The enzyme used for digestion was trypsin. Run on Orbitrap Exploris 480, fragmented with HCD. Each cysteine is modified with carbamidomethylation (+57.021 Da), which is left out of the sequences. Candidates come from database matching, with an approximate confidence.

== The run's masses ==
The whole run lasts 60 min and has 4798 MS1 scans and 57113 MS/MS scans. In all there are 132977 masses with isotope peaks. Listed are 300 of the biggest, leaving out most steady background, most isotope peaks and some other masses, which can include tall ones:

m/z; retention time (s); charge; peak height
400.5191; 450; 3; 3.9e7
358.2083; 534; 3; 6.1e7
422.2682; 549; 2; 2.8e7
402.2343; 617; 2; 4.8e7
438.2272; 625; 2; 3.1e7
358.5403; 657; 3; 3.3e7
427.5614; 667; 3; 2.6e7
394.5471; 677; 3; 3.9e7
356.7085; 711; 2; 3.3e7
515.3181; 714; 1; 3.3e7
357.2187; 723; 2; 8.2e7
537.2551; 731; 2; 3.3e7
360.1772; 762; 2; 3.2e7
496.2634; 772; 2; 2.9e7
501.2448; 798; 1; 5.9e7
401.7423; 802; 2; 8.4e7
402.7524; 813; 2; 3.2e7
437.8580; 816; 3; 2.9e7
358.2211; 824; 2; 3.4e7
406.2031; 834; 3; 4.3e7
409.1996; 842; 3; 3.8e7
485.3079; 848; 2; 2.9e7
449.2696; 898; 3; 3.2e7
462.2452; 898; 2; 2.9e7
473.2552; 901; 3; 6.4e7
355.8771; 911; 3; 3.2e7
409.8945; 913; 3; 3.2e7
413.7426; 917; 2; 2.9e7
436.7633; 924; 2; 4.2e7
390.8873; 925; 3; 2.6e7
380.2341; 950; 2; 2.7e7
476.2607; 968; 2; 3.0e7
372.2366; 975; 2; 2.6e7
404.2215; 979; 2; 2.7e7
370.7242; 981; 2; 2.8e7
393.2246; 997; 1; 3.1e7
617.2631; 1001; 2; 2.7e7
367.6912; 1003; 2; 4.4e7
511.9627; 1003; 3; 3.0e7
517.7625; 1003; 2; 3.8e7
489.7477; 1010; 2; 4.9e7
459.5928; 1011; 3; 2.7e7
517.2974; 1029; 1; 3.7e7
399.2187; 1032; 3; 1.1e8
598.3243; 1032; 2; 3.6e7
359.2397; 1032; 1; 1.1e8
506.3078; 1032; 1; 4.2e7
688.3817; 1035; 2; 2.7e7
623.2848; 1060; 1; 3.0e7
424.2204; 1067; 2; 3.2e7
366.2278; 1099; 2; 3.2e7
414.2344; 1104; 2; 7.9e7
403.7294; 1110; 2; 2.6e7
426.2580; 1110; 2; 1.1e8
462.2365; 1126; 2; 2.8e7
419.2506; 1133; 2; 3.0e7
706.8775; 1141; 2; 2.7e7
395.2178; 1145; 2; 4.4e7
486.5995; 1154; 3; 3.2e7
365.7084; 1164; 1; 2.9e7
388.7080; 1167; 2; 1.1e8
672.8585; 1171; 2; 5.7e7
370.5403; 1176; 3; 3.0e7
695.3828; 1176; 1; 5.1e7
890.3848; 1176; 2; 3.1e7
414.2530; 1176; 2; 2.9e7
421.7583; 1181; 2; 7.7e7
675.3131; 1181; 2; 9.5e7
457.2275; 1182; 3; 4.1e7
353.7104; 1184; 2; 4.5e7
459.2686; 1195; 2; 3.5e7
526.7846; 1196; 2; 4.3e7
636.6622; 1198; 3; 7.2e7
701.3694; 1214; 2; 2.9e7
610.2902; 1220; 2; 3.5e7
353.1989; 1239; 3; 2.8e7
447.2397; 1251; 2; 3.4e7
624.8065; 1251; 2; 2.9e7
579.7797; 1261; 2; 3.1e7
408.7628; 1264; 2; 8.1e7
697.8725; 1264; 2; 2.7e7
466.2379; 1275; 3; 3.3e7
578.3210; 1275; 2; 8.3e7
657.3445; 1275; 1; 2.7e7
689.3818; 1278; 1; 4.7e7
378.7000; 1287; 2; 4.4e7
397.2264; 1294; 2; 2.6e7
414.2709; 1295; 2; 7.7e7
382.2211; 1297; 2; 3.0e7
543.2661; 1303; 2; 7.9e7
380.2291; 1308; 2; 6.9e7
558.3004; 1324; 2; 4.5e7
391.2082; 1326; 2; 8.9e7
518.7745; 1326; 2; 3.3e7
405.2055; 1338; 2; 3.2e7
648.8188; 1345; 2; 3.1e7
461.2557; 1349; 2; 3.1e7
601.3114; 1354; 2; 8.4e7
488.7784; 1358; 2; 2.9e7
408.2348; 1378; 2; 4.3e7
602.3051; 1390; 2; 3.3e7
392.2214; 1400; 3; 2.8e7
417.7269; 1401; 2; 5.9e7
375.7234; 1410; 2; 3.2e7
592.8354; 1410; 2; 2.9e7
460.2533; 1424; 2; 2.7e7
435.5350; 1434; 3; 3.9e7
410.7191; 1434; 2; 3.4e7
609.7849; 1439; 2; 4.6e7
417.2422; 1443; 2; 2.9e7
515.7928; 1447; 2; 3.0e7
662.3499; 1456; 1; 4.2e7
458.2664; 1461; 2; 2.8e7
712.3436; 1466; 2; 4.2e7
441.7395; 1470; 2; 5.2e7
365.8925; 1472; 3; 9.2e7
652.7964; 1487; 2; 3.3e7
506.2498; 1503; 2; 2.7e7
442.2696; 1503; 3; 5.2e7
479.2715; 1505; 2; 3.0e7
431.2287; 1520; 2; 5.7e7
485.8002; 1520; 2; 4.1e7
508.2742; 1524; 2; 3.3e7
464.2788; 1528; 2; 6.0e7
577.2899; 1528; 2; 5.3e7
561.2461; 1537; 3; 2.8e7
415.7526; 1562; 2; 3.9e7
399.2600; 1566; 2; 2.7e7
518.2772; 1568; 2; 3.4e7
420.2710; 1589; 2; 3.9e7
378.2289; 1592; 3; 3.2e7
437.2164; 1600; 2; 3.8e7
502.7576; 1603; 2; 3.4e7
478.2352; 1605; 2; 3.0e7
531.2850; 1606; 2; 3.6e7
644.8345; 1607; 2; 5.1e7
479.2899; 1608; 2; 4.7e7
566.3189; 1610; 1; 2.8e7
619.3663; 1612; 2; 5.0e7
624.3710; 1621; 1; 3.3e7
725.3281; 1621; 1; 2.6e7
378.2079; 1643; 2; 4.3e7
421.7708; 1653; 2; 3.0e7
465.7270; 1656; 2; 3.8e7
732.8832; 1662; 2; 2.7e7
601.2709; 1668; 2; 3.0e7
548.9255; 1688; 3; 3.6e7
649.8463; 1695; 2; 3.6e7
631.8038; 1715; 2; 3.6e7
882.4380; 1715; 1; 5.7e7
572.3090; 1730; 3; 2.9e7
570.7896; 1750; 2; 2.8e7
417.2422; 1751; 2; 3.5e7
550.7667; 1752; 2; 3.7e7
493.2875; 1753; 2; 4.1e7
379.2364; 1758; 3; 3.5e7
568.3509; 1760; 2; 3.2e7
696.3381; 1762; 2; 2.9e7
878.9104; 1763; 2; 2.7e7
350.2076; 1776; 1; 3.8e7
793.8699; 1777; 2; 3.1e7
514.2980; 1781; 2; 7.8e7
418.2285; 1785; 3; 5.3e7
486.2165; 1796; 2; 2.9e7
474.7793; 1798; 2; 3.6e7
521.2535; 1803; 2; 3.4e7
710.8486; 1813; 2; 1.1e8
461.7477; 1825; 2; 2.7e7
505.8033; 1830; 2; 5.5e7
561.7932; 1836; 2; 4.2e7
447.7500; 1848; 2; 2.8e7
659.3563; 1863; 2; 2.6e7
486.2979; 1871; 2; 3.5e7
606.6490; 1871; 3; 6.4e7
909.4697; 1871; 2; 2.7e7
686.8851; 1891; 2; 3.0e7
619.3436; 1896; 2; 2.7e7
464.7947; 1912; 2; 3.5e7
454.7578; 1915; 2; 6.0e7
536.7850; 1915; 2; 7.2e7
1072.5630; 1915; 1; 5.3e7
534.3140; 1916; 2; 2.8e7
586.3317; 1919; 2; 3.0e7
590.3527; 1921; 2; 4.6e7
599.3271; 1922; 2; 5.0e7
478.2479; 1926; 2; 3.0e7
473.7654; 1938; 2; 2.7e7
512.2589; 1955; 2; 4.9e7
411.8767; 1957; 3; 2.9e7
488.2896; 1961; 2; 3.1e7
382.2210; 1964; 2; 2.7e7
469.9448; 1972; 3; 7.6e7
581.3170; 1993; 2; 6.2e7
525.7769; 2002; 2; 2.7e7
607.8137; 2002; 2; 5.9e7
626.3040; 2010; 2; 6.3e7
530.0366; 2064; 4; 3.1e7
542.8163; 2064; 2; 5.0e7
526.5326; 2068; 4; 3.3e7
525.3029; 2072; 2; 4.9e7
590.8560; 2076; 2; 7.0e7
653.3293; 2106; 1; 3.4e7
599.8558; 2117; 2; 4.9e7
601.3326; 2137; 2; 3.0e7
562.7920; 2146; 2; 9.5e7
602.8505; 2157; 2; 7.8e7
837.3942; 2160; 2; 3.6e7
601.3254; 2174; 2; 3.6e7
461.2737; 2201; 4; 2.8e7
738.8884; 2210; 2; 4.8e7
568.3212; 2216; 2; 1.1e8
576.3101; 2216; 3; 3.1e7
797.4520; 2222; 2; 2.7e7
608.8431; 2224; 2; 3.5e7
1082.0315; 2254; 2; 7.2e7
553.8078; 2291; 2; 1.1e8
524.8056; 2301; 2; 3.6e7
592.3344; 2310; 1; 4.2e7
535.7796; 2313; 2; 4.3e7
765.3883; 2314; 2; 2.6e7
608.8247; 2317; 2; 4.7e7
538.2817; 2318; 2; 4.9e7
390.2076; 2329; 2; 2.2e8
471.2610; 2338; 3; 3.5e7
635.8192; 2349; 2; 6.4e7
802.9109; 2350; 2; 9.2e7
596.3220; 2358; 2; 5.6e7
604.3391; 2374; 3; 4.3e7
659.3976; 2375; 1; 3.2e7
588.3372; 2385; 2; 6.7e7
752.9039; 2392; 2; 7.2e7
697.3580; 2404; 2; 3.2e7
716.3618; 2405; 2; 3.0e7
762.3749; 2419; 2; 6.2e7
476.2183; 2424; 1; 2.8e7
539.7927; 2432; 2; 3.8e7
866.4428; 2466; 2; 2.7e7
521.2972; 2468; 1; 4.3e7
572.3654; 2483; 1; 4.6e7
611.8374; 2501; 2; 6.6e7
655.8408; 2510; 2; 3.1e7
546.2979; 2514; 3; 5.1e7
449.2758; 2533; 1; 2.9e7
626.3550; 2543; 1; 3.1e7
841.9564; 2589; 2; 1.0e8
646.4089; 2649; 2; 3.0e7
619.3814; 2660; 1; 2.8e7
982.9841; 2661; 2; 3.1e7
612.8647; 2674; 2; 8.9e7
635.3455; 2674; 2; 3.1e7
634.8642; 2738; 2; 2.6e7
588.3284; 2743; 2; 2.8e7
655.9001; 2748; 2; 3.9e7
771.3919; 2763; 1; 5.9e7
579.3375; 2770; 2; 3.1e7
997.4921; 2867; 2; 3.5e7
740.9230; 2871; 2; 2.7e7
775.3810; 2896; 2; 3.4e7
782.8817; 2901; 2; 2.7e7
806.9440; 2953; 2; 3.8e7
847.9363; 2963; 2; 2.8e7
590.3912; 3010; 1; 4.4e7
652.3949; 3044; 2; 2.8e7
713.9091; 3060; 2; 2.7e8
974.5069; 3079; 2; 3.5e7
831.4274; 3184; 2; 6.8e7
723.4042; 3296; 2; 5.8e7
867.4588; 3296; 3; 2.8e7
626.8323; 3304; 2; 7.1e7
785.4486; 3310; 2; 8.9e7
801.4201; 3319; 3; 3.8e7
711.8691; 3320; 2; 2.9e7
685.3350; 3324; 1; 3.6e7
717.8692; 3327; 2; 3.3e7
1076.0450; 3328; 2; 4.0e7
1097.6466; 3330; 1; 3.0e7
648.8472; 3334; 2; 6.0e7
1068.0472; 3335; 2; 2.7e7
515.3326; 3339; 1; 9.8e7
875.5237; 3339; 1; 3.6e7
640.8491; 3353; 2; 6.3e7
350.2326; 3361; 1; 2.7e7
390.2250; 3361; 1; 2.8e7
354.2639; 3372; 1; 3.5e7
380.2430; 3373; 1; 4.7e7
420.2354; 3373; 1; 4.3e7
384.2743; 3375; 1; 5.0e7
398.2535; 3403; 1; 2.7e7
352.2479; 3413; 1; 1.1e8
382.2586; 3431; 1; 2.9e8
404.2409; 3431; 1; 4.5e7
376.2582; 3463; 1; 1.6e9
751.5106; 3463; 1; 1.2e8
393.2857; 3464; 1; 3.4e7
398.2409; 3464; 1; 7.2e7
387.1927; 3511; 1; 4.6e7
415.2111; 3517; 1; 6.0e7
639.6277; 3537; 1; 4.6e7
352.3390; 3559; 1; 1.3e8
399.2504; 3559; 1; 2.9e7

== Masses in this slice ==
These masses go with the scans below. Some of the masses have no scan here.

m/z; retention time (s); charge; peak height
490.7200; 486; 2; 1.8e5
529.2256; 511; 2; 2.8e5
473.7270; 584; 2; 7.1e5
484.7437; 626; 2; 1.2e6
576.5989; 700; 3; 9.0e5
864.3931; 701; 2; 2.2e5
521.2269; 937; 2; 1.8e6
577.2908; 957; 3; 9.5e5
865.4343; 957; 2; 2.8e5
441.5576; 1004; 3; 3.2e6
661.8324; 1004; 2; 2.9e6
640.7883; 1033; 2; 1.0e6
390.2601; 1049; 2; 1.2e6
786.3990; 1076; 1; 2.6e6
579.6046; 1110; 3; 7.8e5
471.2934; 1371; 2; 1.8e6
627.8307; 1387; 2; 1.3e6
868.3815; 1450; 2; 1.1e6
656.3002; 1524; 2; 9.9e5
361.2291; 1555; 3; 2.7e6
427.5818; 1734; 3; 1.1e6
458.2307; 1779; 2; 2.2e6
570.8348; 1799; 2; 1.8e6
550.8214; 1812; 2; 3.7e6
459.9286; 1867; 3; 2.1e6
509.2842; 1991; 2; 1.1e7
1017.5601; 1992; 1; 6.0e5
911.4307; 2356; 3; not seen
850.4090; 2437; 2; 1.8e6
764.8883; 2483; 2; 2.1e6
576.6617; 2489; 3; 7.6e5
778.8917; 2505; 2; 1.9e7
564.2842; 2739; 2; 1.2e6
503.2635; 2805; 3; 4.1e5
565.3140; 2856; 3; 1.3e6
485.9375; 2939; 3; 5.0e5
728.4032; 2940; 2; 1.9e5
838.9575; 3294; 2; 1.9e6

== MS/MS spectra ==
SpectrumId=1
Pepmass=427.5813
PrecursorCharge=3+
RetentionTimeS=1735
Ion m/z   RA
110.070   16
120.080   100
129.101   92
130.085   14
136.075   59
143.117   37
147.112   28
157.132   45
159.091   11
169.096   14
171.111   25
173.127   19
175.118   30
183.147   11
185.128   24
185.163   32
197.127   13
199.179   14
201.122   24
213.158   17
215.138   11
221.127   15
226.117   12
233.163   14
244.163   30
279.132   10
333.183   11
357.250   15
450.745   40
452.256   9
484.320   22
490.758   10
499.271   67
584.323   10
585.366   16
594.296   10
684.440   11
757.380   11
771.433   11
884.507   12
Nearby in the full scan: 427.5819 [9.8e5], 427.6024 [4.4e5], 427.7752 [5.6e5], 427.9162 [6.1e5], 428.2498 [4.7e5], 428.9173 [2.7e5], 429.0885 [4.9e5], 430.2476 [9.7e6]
What each peak is: y8 2+ at 499.271 | y7 2+ at 450.745 | a2 at 143.117 | y1 at 175.118 | b2 at 171.111 | y8 3+ at 333.183 | y10 2+ at 584.323 | y8-NH3 2+ at 490.758
Leading candidate: IGIPPLTEERR
Match confidence: 0.98
Lower-ranked matches: none in contention

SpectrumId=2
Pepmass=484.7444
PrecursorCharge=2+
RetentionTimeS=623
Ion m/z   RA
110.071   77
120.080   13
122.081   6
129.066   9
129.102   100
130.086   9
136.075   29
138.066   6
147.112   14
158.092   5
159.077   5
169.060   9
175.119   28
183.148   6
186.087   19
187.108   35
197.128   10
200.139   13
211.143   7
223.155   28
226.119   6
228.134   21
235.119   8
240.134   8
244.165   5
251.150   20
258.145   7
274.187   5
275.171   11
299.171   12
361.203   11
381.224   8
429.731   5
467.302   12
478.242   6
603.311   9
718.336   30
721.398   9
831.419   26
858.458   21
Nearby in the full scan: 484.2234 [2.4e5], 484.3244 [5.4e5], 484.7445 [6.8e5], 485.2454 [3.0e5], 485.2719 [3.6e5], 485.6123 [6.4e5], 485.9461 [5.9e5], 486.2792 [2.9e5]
What each peak is: Imm-H at 110.071 | y6 at 718.336 | y1 at 175.119 | a2 at 223.155 | y7 at 831.419 | b2 at 251.150 | y5 at 603.311 | y1-NH3 at 158.092
Leading candidate: HLDEEVAR
Match confidence: 0.55
Lower-ranked matches: HLDDIEAR - 0.30; another sequence or form - 0.15

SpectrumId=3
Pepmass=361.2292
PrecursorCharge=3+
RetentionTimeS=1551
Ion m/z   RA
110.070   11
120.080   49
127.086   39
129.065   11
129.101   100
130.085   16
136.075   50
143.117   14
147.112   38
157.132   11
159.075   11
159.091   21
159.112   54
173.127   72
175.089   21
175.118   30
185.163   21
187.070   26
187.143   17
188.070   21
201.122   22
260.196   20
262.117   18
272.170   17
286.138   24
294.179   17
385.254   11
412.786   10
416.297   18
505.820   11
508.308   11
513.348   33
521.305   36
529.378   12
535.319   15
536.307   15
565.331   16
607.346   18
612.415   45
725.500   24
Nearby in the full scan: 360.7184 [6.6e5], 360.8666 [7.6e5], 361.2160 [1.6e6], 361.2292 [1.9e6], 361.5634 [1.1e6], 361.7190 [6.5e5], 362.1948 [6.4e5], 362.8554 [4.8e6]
What each peak is: y5 at 612.415 | y4 at 513.348 | y1 at 175.118 | y6 at 725.500 | y2 at 272.170 | y3 at 385.254 | y9 2+ at 505.820 | b2 at 129.065 | y7 2+ at 412.786
Leading candidate: AGEVIVKIPR
Match confidence: 0.50
Lower-ranked matches: AGEVLVKIPR - 0.50

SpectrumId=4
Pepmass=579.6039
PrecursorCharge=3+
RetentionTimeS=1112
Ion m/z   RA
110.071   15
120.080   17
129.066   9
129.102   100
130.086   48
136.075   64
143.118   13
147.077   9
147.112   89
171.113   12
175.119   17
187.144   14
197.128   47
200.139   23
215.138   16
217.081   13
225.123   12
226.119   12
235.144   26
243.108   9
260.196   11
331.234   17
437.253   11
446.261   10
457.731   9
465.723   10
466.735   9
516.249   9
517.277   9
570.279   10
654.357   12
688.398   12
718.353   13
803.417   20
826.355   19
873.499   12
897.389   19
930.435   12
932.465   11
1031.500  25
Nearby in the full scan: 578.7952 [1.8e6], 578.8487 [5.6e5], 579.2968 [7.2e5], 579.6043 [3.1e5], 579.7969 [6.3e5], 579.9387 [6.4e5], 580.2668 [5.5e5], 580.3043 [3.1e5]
What each peak is: y1-H2O at 129.102 | y1 at 147.112 | Imm-Y at 136.075 | y1-NH3 at 130.086 | a2 at 235.144 | y8 at 1031.500 | y8 2+ at 516.249 | y4 at 517.277
Leading candidate: VYEGDAAPEKCPLCK
Match confidence: 0.60
Lower-ranked matches: another sequence or form - 0.40

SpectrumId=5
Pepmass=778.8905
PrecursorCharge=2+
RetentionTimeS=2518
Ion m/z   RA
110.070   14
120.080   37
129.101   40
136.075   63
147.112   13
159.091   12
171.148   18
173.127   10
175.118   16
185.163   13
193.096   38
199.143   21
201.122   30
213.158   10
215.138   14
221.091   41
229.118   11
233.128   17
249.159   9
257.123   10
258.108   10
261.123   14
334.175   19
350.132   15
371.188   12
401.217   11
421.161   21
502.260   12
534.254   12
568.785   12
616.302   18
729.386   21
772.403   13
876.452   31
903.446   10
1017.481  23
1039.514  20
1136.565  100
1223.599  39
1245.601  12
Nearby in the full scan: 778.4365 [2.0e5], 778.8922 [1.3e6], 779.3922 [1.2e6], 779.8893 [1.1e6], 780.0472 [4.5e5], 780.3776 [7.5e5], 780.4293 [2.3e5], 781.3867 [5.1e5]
What each peak is: y9 at 1136.565 | Imm-Y at 136.075 | b2 at 221.091 | y1-H2O at 129.101 | y10 at 1223.599 | a2 at 193.096 | Imm-F at 120.080 | y7 at 876.452 | internal LS at 201.122 | y6 at 729.386 | y8 at 1039.514 | b3 at 334.175 | y5 at 616.302 | internal PY-CO at 233.128 | internal PY at 261.123 | y1 at 147.112 | y9 2+ at 568.785 | y4 at 502.260 | internal LS-CO at 173.127
Leading candidate: GYLSPYFINQ[Deamidated]PEK
Match confidence: 0.50
Lower-ranked matches: GYLSPYFIN[Deamidated]QPEK - 0.50

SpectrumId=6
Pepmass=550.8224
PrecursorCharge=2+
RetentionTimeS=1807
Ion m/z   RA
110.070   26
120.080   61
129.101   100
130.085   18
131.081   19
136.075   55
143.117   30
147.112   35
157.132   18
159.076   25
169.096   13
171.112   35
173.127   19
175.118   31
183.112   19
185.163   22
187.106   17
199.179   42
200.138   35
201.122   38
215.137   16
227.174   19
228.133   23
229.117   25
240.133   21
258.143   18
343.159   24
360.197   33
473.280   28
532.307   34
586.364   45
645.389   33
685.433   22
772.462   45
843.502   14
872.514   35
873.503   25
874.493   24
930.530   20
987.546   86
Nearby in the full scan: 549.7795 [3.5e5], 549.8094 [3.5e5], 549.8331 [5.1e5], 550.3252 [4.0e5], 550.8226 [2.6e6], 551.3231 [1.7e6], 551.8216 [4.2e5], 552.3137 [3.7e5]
What each peak is: y11 at 987.546 | y8 at 772.462 | y6 at 586.364 | b2 at 171.112 | y4 at 360.197 | y1 at 175.118 | a2 at 143.117 | y5 at 473.280 | y7 at 685.433 | b3-H2O at 240.133 | y10 at 930.530 | b3 at 258.143 | y9 at 843.502
Leading candidate: IGSASVLLGAGR
Match confidence: 0.99
Lower-ranked matches: none in contention

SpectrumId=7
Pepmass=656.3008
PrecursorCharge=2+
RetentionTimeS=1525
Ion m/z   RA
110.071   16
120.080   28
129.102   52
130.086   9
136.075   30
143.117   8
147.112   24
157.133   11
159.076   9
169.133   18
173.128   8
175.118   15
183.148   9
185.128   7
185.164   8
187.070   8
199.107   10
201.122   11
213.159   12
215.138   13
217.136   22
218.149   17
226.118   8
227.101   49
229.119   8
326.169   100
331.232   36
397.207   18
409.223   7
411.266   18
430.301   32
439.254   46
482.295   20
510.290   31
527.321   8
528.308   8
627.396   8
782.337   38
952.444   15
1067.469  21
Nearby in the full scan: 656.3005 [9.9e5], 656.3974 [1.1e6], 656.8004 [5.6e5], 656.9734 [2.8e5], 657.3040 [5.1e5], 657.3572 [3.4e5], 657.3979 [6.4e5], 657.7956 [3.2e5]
What each peak is: y8 at 782.337 | Imm-Y at 136.075 | a2 at 217.136 | y11 at 1067.469 | y1 at 175.118 | y10 at 952.444 | y3 at 409.223
Leading candidate: IMN[Deamidated]GIGGSGDYAR
Match confidence: 0.80
Lower-ranked matches: another sequence or form - 0.20

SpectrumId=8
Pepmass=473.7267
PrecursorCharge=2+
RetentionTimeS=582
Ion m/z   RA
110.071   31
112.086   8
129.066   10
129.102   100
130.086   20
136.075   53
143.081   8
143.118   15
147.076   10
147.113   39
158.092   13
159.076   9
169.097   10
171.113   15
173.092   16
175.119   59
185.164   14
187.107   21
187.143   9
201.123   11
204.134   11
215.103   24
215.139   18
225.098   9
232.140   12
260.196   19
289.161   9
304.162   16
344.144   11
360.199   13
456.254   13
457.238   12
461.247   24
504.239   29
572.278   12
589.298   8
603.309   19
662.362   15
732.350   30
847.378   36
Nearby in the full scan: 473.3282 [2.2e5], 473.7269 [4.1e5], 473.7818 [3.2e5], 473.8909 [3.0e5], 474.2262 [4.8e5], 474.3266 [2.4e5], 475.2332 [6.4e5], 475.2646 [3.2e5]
What each peak is: y1 at 175.119 | y7 at 847.378 | y6 at 732.350 | y4 at 504.239 | b2 at 215.103 | a2 at 187.107 | y5 at 603.309 | y2 at 304.162 | y1-NH3 at 158.092 | b3 at 344.144 | Imm-R-NH3 at 112.086
Leading candidate: VDEVAEER
Match confidence: 0.99
Lower-ranked matches: none in contention

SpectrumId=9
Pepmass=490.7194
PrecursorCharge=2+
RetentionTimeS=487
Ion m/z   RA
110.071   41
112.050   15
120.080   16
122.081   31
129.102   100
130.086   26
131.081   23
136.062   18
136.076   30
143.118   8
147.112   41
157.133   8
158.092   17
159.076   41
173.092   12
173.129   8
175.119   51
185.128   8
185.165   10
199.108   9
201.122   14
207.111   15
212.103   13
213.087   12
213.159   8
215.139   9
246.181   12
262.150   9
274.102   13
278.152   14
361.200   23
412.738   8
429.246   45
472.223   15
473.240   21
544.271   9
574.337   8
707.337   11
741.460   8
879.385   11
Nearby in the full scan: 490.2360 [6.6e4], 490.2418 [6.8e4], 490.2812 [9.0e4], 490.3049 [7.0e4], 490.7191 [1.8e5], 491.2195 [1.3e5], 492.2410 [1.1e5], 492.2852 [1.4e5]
What each peak is: y1-H2O at 129.102 | y4 at 429.246 | y1 at 147.112 | b2 at 159.076 | Imm-Y at 136.076 | y1-NH3 at 130.086 | a2 at 131.081 | y2-NH3 at 201.122 | b3 at 274.102 | y8 at 879.385 | y6 at 707.337 | y5 at 544.271
Leading candidate: TGDYN[Deamidated]PNAK
Match confidence: 0.99
Lower-ranked matches: none in contention

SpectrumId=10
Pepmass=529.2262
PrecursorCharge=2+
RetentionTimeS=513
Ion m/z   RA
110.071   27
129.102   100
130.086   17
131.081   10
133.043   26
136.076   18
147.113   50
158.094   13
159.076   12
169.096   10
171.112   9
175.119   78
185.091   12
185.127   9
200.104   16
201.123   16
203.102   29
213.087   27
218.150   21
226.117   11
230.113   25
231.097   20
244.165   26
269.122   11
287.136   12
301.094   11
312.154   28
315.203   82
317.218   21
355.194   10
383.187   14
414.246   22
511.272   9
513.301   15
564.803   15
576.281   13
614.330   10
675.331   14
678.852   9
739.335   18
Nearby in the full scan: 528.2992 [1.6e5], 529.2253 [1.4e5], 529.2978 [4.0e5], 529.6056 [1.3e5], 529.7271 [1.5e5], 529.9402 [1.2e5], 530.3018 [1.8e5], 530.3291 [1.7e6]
What each peak is: y1-H2O at 129.102 | y1 at 147.113 | Imm-C(cam) at 133.043 | y2 at 244.165 | Imm-Y at 136.076 | y1-NH3 at 130.086 | y5 at 576.281 | b2 at 159.076 | b3-H2O at 301.094 | a2 at 131.081
Leading candidate: ASCYNAM[Oxidation]PK
Match confidence: 0.99
Lower-ranked matches: none in contention

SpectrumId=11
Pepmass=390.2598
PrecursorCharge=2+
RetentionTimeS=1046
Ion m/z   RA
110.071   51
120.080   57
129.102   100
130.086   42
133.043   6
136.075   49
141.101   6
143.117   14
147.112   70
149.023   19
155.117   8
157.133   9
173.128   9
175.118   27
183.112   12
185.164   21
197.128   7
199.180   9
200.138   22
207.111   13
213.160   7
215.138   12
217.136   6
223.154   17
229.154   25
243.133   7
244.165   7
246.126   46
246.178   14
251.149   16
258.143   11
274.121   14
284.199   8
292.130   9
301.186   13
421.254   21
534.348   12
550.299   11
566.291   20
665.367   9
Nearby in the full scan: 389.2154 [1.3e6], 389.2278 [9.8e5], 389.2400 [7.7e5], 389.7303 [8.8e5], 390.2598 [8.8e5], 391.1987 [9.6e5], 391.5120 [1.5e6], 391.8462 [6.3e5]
What each peak is: y1-H2O at 129.102 | y1 at 147.112 | Imm-H at 110.071 | y1-NH3 at 130.086 | y2-NH3 at 229.154 | b4 at 421.254 | a2 at 223.154 | b2 at 251.149 | y2 at 246.178
Leading candidate: IHGILVK
Match confidence: 0.35
Lower-ranked matches: LVAHIVK - 0.15; HLVAIVK - 0.05; HIIVAVK - 0.05; another sequence or form - 0.40

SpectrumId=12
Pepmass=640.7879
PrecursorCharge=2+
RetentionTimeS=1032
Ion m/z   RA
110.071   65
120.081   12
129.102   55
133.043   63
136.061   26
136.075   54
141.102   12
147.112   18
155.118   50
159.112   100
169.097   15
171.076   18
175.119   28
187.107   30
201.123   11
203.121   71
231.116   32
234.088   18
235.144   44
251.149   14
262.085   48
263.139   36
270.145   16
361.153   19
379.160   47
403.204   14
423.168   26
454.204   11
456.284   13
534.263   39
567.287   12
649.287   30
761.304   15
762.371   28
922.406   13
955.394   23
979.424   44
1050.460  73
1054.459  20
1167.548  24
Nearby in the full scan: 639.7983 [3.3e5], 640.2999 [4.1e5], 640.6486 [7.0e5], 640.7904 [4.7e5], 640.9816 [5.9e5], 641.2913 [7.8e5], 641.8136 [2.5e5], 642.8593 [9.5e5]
What each peak is: y10 at 1050.460 | a2 at 203.121 | Imm-C(cam) at 133.043 | y9 at 979.424 | y5 at 534.263 | b2 at 231.116 | y6 at 649.287 | y7 at 762.371 | y1 at 175.119 | y8 at 922.406
Leading candidate: VMAGCLDSNASR
Match confidence: 0.99
Lower-ranked matches: none in contention

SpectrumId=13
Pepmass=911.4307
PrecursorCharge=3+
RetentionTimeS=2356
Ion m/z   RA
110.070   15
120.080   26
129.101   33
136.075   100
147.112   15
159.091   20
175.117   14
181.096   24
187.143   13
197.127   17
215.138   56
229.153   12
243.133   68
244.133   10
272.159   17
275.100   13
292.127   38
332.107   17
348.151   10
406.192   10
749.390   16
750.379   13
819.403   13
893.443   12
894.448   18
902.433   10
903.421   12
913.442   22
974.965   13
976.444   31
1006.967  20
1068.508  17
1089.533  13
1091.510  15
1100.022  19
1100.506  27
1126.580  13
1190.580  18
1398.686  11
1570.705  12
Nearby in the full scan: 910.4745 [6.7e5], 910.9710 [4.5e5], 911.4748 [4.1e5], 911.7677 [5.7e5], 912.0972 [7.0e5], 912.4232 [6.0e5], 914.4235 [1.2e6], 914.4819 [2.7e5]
What each peak is: Imm-Y at 136.075 | b2 at 243.133 | a2 at 215.138 | internal YQ at 292.127 | y9 at 976.444 | Imm-W at 159.091 | y19 2+ at 1006.967 | y20 2+ at 1100.022 | y11 at 1190.580 | y3-CH4SO at 272.159 | y20-NH3 2+ at 1091.510 | Imm-H at 110.070 | y11-CH4SO at 1126.580 | y10 at 1089.533 | y15 at 1570.705 | y13 at 1398.686 | b3 at 406.192
Leading candidate: LEYQWTNNIGDAHTIGTRPDNGM[Oxidation]L
Match confidence: 0.85
Lower-ranked matches: another sequence or form - 0.15

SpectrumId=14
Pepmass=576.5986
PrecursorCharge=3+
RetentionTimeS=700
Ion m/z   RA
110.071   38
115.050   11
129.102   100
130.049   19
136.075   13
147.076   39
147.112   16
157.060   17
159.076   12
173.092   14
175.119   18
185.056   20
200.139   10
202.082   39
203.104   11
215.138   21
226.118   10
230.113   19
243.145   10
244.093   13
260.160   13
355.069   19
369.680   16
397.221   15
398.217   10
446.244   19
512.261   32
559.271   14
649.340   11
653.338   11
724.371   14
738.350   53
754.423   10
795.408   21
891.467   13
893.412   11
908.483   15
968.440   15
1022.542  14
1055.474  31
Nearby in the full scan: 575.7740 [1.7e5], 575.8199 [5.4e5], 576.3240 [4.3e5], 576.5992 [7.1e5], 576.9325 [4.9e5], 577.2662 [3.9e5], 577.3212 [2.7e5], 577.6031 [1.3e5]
What each peak is: y1-H2O at 129.102 | y6 at 738.350 | b2 at 202.082 | Imm-H at 110.071 | y4 at 512.261 | y9 at 1055.474 | b2-NH3 at 185.056 | internal TGA at 230.113 | y6 2+ at 369.680 | y1 at 147.112 | y8 at 968.440 | y2-H2O at 243.145 | y3 at 398.217
Leading candidate: SNETGAISTEPENHNK
Match confidence: 0.90
Lower-ranked matches: none in contention

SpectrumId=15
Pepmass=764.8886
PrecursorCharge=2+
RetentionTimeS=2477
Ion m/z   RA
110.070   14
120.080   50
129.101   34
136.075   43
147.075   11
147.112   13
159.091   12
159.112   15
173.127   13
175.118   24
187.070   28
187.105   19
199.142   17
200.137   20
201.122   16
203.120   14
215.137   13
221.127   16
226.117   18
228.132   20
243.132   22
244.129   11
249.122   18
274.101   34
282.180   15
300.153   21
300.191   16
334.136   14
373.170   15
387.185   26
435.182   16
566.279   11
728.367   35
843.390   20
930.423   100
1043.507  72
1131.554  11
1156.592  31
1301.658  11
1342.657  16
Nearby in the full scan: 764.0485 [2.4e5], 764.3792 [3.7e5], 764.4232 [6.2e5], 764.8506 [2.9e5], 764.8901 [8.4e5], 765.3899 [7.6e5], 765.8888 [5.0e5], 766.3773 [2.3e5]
What each peak is: y7 at 930.423 | y8 at 1043.507 | Imm-Y at 136.075 | y5 at 728.367 | internal SGE at 274.101 | y9 at 1156.592 | internal GE at 187.070 | internal SGEL at 387.185 | y1 at 175.118 | internal EL at 243.132 | internal GEL at 300.153 | internal NI at 228.132 | y6 at 843.390 | internal NI-CO at 200.137 | b2 at 187.105 | b3-H2O at 226.117 | y11 at 1342.657 | internal LS at 201.122 | b4 at 373.170 | a2 at 159.112 | internal EL-CO at 215.137 | internal LS-CO at 173.127 | b3 at 244.129
Leading candidate: VSGELLSDYYNIR
Match confidence: 0.99
Lower-ranked matches: none in contention

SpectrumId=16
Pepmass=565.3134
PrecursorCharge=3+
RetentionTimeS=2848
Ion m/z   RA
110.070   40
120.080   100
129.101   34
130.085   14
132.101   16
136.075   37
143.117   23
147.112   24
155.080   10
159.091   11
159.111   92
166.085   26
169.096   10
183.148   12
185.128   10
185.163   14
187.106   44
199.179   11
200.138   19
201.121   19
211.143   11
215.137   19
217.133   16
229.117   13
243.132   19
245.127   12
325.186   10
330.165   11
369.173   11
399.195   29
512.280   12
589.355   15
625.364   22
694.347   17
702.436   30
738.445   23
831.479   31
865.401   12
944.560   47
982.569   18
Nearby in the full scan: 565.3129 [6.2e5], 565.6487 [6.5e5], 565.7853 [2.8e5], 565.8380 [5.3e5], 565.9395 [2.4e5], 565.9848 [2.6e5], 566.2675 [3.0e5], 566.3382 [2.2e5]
What each peak is: Imm-F at 120.080 | Imm-H at 110.070 | y1-H2O at 129.101 | y3 at 399.195 | y1 at 147.112 | y6 at 738.445 | y5 at 625.364 | y8 at 982.569 | b7-H2O at 694.347 | y1-NH3 at 130.085 | y4 at 512.280
Leading candidate: QAAVLDNPFILLHDK
Match confidence: 0.90
Lower-ranked matches: none in contention

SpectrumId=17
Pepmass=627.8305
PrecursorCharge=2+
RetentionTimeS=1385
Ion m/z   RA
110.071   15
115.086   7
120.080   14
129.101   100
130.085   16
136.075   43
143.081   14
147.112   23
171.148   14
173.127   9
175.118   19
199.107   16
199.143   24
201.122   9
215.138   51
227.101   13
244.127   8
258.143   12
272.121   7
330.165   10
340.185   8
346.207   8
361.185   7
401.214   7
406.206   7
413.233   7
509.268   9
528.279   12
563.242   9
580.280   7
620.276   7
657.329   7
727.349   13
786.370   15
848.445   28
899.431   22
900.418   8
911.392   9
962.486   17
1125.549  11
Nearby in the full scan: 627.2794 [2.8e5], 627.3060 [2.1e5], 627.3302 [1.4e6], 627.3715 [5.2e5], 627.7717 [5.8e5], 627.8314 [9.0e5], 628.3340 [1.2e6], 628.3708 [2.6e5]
What each peak is: y1-H2O at 129.101 | Imm-Y at 136.075 | y7 at 848.445 | y1 at 147.112 | y8 at 962.486 | y1-NH3 at 130.085 | y2-NH3 at 258.143 | y9 at 1125.549 | y4 at 509.268 | internal PLE at 340.185 | y3 at 346.207 | b3 at 406.206
Leading candidate: KYNPLEYAQK selected as M+1
Match confidence: 0.99
Lower-ranked matches: none in contention

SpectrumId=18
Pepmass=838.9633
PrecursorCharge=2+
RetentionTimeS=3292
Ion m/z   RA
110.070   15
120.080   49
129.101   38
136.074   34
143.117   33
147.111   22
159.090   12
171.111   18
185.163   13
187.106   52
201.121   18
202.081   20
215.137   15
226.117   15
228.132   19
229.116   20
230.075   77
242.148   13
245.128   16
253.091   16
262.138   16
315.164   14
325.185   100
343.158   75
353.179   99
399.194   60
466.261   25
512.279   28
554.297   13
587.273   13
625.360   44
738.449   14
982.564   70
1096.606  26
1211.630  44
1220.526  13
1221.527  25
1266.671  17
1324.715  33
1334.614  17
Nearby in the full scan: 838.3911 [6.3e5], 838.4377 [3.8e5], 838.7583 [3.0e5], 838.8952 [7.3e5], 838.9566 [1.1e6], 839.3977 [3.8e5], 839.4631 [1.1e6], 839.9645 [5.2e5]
Against scan 16, the neutral mass is about 17.01 Da lighter. Shared peaks include that scan's y1, y3, y4, y5, y6 and y8.
What each peak is: a4 at 325.185 | b4 at 353.179 | internal DN at 230.075 | internal LDN at 343.158 | y8 at 982.564 | y3 at 399.194 | Imm-F at 120.080 | y10 at 1211.630 | y5 at 625.360 | y1-H2O at 129.101 | y11 at 1324.715 | internal AV-CO at 143.117 | y4 at 512.279 | y9 at 1096.606 | b5 at 466.261 | y1 at 147.111 | internal LD at 229.116 | internal DN-CO at 202.081 | internal AV at 171.111 | internal LD-CO at 201.121 | y2 at 262.138 | internal PF at 245.128 | internal HD at 253.091 | Imm-H at 110.070 | a3 at 226.117 | y6 at 738.449 | internal AAV at 242.148
Leading candidate: [Gln->pyro-Glu]-QAAVLDNPFILLHDK
Match confidence: 0.90
Lower-ranked matches: none in contention

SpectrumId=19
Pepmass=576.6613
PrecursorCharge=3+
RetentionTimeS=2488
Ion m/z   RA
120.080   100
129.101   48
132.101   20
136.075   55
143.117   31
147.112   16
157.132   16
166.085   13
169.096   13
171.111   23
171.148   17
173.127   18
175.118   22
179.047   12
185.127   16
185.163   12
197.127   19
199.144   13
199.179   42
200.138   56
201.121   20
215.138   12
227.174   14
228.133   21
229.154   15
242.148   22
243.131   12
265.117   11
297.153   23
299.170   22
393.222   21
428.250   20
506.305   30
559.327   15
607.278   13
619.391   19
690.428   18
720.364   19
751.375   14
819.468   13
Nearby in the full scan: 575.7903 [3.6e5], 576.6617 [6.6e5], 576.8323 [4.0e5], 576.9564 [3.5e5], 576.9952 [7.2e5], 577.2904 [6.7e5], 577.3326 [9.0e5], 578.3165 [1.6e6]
What each peak is: Imm-F at 120.080 | a2 at 199.179 | y4 at 506.305 | y1 at 175.118 | y3 at 393.222 | y5 at 619.391 | y6 at 690.428 | b2 at 227.174 | y7 at 819.468
Leading candidate: LIAKGPEAEEALIAFR
Match confidence: 0.90
Lower-ranked matches: none in contention

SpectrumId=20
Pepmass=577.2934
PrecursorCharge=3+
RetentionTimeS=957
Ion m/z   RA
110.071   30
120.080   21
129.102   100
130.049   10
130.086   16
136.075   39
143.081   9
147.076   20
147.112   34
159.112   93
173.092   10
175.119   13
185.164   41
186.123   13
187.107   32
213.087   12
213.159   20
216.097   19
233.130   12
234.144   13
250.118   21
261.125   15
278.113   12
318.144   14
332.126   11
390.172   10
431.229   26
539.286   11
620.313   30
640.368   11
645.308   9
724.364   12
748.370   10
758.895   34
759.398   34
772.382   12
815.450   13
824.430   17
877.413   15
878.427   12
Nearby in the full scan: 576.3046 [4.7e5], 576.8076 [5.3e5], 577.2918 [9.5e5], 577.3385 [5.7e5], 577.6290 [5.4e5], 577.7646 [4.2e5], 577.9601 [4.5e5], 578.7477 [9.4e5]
What each peak is: y1-H2O at 129.102 | a2 at 159.112 | Imm-Y at 136.075 | y1 at 147.112 | b2 at 187.107 | Imm-H at 110.071 | y1-NH3 at 130.086 | y2 at 234.144 | y7 at 724.364 | y16 2+ at 772.382 | y5 at 539.286
Leading candidate: SVVGVHGNAGQANYAASK
Match confidence: 0.85
Lower-ranked matches: another sequence or form - 0.15

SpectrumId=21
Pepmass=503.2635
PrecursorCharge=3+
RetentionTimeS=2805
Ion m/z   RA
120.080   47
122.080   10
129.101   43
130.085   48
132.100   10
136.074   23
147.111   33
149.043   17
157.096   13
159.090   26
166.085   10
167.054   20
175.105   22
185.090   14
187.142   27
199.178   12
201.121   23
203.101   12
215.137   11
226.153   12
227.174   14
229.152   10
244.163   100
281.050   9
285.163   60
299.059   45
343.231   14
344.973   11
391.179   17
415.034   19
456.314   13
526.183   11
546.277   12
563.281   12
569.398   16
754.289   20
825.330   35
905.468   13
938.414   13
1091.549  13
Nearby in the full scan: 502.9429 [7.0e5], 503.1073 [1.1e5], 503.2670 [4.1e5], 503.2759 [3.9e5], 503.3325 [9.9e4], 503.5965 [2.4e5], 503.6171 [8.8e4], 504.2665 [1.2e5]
What each peak is: y1-NH3 at 130.085 | y1-H2O at 129.101 | y1 at 147.111 | Imm-W at 159.090 | a2 at 175.105 | b2-H2O at 185.090 | y8 at 905.468 | y9 at 1091.549 | b2 at 203.101 | y5 at 563.281 | y9 2+ at 546.277 | y2-NH3 at 229.152
Leading candidate: TTTLWDKVMEGVK
Match confidence: 0.90
Lower-ranked matches: none in contention

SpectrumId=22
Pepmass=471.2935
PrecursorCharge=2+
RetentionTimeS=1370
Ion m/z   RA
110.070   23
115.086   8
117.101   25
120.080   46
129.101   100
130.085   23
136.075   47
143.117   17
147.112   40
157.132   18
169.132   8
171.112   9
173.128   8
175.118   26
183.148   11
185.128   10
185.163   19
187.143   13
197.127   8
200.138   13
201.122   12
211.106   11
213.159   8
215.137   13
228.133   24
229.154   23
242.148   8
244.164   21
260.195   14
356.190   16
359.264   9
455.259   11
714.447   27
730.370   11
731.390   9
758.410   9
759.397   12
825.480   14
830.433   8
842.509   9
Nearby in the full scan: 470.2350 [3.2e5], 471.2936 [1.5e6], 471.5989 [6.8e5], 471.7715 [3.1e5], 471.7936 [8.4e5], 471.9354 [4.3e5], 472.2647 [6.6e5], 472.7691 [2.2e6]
What each peak is: y1-H2O at 129.101 | y1 at 147.112 | y6 at 714.447 | b2 at 228.133 | y1-NH3 at 130.085 | y4 2+ at 244.164 | internal QNL at 356.190 | y7-NH3 at 825.480 | y2 at 260.195 | a2 at 200.138 | b2-NH3 at 211.106 | b4 at 455.259 | y3 at 359.264 | y7 at 842.509
Leading candidate: VQNLQVLK
Match confidence: 0.50
Lower-ranked matches: VQNLQVIK - 0.50

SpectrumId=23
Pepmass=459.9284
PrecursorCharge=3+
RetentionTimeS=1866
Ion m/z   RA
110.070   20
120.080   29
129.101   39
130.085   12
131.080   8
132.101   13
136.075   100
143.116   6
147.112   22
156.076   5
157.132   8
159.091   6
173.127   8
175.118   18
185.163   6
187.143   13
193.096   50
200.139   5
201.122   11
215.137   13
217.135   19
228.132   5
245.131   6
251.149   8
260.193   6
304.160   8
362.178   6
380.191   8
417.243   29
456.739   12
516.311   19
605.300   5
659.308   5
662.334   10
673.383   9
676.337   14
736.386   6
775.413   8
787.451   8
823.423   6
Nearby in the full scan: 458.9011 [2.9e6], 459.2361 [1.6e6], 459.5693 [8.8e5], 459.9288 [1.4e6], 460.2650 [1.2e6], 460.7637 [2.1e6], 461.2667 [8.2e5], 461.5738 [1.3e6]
What each peak is: Imm-Y at 136.075 | y3 at 417.243 | y4 at 516.311 | y1 at 175.118 | y2 at 304.160 | y7 at 823.423
Leading candidate: LKDVVSGYVLER
Match confidence: 0.99
Lower-ranked matches: none in contention

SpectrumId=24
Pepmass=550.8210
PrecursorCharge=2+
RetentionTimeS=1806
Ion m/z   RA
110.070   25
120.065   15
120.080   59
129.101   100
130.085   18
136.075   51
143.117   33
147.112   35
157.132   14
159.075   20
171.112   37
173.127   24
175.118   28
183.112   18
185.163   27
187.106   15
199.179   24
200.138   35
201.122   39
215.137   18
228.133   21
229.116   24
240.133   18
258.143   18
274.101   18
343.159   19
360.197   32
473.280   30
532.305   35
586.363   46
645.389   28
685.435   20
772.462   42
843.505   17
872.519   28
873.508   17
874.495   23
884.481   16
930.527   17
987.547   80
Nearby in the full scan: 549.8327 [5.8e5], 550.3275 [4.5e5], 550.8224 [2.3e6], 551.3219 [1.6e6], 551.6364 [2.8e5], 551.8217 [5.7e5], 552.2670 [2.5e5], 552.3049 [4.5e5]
The same precursor as scan 6 and at about the same time. Recurring here: that scan's y4, y5, y6, y7, y8, y9, y10 and y11.
What each peak is: y11 at 987.547 | y6 at 586.363 | y8 at 772.462 | b2 at 171.112 | a2 at 143.117 | y4 at 360.197 | y5 at 473.280 | y1 at 175.118 | y7 at 685.435 | b3 at 258.143 | b3-H2O at 240.133 | y9 at 843.505 | y10 at 930.527
Leading candidate: IGSASVLLGAGR
Match confidence: 0.90
Lower-ranked matches: none in contention

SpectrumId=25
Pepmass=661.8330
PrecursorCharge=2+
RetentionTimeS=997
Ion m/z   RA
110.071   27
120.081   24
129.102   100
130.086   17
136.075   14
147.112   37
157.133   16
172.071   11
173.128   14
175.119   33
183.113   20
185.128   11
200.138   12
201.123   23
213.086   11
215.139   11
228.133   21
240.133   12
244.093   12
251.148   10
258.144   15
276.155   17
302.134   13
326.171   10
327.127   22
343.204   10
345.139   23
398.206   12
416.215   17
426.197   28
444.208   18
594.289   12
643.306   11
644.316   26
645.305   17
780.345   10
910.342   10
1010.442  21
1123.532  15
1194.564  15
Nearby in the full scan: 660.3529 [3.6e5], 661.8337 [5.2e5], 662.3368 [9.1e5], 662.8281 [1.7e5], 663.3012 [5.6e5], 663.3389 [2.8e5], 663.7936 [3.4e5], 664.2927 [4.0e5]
What each peak is: y1-H2O at 129.102 | y1 at 147.112 | Imm-F at 120.081 | y9 at 1010.442 | b2-NH3 at 183.113 | y1-NH3 at 130.086 | y2 at 276.155 | y11 at 1194.564 | y2-H2O at 258.144 | y10 at 1123.532 | internal TEA at 302.134 | b2 at 200.138 | y5 at 594.289 | internal ADG at 244.093 | y7 at 780.345
Leading candidate: KALTEADGNFEK
Match confidence: 0.99
Lower-ranked matches: none in contention

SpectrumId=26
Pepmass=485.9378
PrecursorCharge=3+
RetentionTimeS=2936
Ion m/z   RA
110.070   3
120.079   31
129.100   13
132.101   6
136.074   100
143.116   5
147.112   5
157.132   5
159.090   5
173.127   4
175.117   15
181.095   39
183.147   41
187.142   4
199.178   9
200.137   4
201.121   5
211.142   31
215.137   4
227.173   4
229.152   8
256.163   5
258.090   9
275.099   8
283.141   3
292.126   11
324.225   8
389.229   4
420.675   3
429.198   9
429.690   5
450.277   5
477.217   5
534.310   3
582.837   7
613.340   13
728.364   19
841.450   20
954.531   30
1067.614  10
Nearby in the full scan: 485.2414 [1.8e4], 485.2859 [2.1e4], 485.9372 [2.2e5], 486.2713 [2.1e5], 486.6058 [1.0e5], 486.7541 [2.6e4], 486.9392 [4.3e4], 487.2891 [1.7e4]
What each peak is: Imm-Y at 136.074 | internal PL-CO at 183.147 | internal PL at 211.142 | Imm-F at 120.079 | y7 at 954.531 | y6 at 841.450 | y5 at 728.364 | y1 at 175.117 | y4 at 613.340 | b2 at 292.126 | y8 at 1067.614 | internal LL-CO at 199.178 | internal PLL at 324.225 | b2-NH3 at 275.099 | y9 2+ at 582.837 | y3 at 450.277 | internal LL at 227.173 | y8 2+ at 534.310
Leading candidate: YQPLLLDYFKR
Match confidence: 0.99
Lower-ranked matches: none in contention

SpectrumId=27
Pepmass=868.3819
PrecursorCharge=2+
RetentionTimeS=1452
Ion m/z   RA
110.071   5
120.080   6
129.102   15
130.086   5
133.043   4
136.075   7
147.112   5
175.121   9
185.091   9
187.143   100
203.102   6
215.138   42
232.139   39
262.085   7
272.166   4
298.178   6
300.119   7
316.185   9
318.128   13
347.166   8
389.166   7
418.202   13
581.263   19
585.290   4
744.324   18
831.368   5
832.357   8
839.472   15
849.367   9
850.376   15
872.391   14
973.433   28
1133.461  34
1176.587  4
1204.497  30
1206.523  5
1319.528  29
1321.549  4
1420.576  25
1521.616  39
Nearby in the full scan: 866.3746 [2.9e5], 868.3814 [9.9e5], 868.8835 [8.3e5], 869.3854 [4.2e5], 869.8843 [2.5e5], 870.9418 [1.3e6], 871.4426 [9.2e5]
What each peak is: a2 at 187.143 | b2 at 215.138 | y13 at 1521.616 | y2 at 232.139 | y9 at 1133.461 | y10 at 1204.497 | y11 at 1319.528 | y8 at 973.433 | y12 at 1420.576 | y5 at 581.263 | y6 at 744.324 | y7 at 872.391 | y4 at 418.202 | internal TTD at 318.128 | internal TT-H2O at 185.091 | b3 at 316.185 | y1 at 175.121 | y3 at 347.166 | Imm-Y at 136.075 | internal TTDA at 389.166 | internal CT at 262.085 | internal TTD-H2O at 300.119 | internal TT at 203.102 | b3-H2O at 298.178 | b6-H2O at 585.290 | Imm-C(cam) at 133.043
Leading candidate: TITTDACTQYYADGR
Match confidence: 0.99
Lower-ranked matches: none in contention

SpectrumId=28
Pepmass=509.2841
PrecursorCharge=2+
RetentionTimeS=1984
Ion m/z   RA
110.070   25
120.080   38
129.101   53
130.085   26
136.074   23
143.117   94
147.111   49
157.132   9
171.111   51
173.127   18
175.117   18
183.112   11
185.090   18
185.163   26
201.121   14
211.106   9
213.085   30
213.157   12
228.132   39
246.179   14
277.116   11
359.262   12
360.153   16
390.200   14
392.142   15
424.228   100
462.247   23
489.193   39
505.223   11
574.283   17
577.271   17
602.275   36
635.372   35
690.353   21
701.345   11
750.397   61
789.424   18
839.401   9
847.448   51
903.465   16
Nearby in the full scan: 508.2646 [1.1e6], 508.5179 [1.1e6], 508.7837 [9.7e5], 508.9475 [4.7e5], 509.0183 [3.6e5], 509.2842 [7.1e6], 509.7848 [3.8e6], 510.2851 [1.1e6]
What each peak is: y7 2+ at 424.228 | a2 at 143.117 | y6 at 750.397 | y1-H2O at 129.101 | y7 at 847.448 | b2 at 171.111 | y1 at 147.111 | internal PDFE at 489.193 | Imm-F at 120.080 | internal PDFEL at 602.275 | y5 at 635.372 | internal PD at 213.085 | y1-NH3 at 130.085 | internal LV-CO at 185.163 | internal PD-CO at 185.090 | internal PDF at 360.153 | internal DFE at 392.142 | internal FEL at 390.200 | y2 at 246.179 | internal LV at 213.157 | y3 at 359.262 | internal DFEL at 505.223 | internal PDFELV at 701.345 | internal FE at 277.116
Leading candidate: VAPDFELVK
Match confidence: 0.99
Lower-ranked matches: none in contention

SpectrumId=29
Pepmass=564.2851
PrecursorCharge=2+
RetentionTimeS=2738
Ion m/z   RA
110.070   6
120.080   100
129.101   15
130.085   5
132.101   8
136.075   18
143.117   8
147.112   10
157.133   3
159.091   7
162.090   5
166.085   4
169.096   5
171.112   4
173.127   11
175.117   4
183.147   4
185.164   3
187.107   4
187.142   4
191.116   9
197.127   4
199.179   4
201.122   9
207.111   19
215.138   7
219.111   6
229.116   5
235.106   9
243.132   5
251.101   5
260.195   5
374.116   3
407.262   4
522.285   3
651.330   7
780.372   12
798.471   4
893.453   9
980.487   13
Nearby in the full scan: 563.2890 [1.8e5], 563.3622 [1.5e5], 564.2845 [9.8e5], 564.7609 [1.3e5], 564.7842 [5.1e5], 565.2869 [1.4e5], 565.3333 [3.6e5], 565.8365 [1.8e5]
What each peak is: Imm-F at 120.080 | y1-H2O at 129.101 | y1 at 147.112 | a2 at 215.138 | b2 at 243.132 | y1-NH3 at 130.085 | y2 at 260.195 | y3 at 407.262 | y4 at 522.285
Leading candidate: ELTFDDFIK
Match confidence: 0.85
Lower-ranked matches: another sequence or form - 0.15

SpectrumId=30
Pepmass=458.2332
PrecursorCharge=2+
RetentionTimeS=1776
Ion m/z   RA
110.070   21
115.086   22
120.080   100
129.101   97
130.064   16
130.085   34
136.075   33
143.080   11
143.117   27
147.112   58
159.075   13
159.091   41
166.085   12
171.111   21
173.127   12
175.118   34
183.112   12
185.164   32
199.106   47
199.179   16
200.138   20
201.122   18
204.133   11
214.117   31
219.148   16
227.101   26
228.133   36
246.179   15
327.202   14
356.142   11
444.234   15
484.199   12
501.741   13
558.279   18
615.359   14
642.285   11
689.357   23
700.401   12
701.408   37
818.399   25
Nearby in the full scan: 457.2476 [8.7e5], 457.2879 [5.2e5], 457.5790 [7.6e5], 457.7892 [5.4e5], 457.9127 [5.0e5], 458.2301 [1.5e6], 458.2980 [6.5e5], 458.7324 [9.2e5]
What each peak is: y1-H2O at 129.101 | y1 at 147.112 | a2 at 199.106 | Imm-W at 159.091 | y1-NH3 at 130.085 | b2 at 227.101 | y7 at 818.399 | y6 at 689.357 | y2 at 246.179 | b5 at 484.199 | b3 at 356.142
Leading candidate: PEEGAWVK
Match confidence: 0.99
Lower-ranked matches: none in contention

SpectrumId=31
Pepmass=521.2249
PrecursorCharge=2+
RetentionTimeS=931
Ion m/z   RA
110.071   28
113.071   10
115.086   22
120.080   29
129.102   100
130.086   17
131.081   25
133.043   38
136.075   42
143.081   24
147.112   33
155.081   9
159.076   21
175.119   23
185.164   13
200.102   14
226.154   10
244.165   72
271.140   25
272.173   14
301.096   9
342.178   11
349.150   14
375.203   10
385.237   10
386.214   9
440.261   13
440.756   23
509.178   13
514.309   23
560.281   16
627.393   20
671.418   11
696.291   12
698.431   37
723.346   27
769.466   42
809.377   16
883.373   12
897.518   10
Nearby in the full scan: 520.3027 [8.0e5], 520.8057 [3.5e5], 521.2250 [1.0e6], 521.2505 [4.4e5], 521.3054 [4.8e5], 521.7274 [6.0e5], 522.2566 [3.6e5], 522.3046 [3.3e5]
Against scan 10, this peptide measures about 16.00 Da lighter. Recurring here: scan 10's b2, y1 and y2. Moved by the same mass: scan 10's y5 to 560.281.
What each peak is: y1-H2O at 129.102 | y2 at 244.165 | Imm-Y at 136.075 | Imm-C(cam) at 133.043 | y1 at 147.112 | y6 at 723.346 | a2 at 131.081 | b2 at 159.076 | y1-NH3 at 130.086 | y5 at 560.281 | internal YNA at 349.150 | internal CYNA at 509.178 | y7 at 883.373 | y2-H2O at 226.154 | y3 at 375.203 | b3-H2O at 301.096
Leading candidate: ASCYNAMPK
Match confidence: 0.90
Lower-ranked matches: none in contention

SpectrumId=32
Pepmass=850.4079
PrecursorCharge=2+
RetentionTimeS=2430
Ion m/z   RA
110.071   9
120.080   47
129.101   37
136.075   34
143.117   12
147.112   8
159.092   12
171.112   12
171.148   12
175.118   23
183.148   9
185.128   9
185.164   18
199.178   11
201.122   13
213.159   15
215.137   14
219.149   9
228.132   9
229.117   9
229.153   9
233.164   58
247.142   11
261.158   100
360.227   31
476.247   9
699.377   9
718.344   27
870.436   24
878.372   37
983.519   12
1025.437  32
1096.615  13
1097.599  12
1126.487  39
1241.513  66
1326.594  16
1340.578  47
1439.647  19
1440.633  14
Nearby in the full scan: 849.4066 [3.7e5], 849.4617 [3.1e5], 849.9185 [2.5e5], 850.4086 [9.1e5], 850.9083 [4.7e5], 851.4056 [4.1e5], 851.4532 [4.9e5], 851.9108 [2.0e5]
What each peak is: b2 at 261.158 | y11 at 1241.513 | a2 at 233.164 | Imm-F at 120.080 | y12 at 1340.578 | y10 at 1126.487 | y8 at 878.372 | y9 at 1025.437 | b3 at 360.227 | y7 at 718.344 | y1 at 175.118 | y13 at 1439.647 | internal FV at 247.142 | y4 at 476.247 | internal FV-CO at 219.149
Leading candidate: LFVVDTFCGANEATR
Match confidence: 0.99
Lower-ranked matches: none in contention

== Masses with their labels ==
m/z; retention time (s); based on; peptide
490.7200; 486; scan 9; TGDYN[Deamidated]PNAK
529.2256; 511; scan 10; ASCYNAM[Oxidation]PK
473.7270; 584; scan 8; VDEVAEER
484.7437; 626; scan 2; HLDEEVAR (uncertain)
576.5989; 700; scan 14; SNETGAISTEPENHNK
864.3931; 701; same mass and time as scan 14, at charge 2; SNETGAISTEPENHNK
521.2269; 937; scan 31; ASCYNAMPK
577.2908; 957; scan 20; SVVGVHGNAGQANYAASK
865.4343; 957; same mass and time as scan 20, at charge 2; SVVGVHGNAGQANYAASK
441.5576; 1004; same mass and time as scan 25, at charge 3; KALTEADGNFEK
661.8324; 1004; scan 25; KALTEADGNFEK
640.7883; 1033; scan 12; VMAGCLDSNASR
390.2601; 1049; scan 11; IHGILVK (only a guess)
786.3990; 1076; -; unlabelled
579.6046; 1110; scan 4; VYEGDAAPEKCPLCK (uncertain)
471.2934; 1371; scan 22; VQNLQVLK (I or L uncertain)
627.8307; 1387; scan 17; KYNPLEYAQK selected as M+1
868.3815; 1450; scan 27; TITTDACTQYYADGR
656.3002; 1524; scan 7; IMN[Deamidated]GIGGSGDYAR (uncertain)
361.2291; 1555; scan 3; AGEVIVKIPR (I or L uncertain)
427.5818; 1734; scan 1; IGIPPLTEERR
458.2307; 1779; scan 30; PEEGAWVK
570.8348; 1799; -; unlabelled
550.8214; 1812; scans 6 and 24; IGSASVLLGAGR
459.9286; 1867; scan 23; LKDVVSGYVLER
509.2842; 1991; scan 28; VAPDFELVK
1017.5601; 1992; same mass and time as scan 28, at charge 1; VAPDFELVK
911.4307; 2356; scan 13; LEYQWTNNIGDAHTIGTRPDNGM[Oxidation]L
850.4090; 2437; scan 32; LFVVDTFCGANEATR
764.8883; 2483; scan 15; VSGELLSDYYNIR
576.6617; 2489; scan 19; LIAKGPEAEEALIAFR
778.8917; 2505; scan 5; GYLSPYFINQ[Deamidated]PEK (site uncertain)
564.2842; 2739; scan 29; ELTFDDFIK
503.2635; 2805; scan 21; TTTLWDKVMEGVK
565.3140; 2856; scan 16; QAAVLDNPFILLHDK
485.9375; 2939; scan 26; YQPLLLDYFKR
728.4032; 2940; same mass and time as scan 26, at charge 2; YQPLLLDYFKR
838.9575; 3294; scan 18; [Gln->pyro-Glu]-QAAVLDNPFILLHDK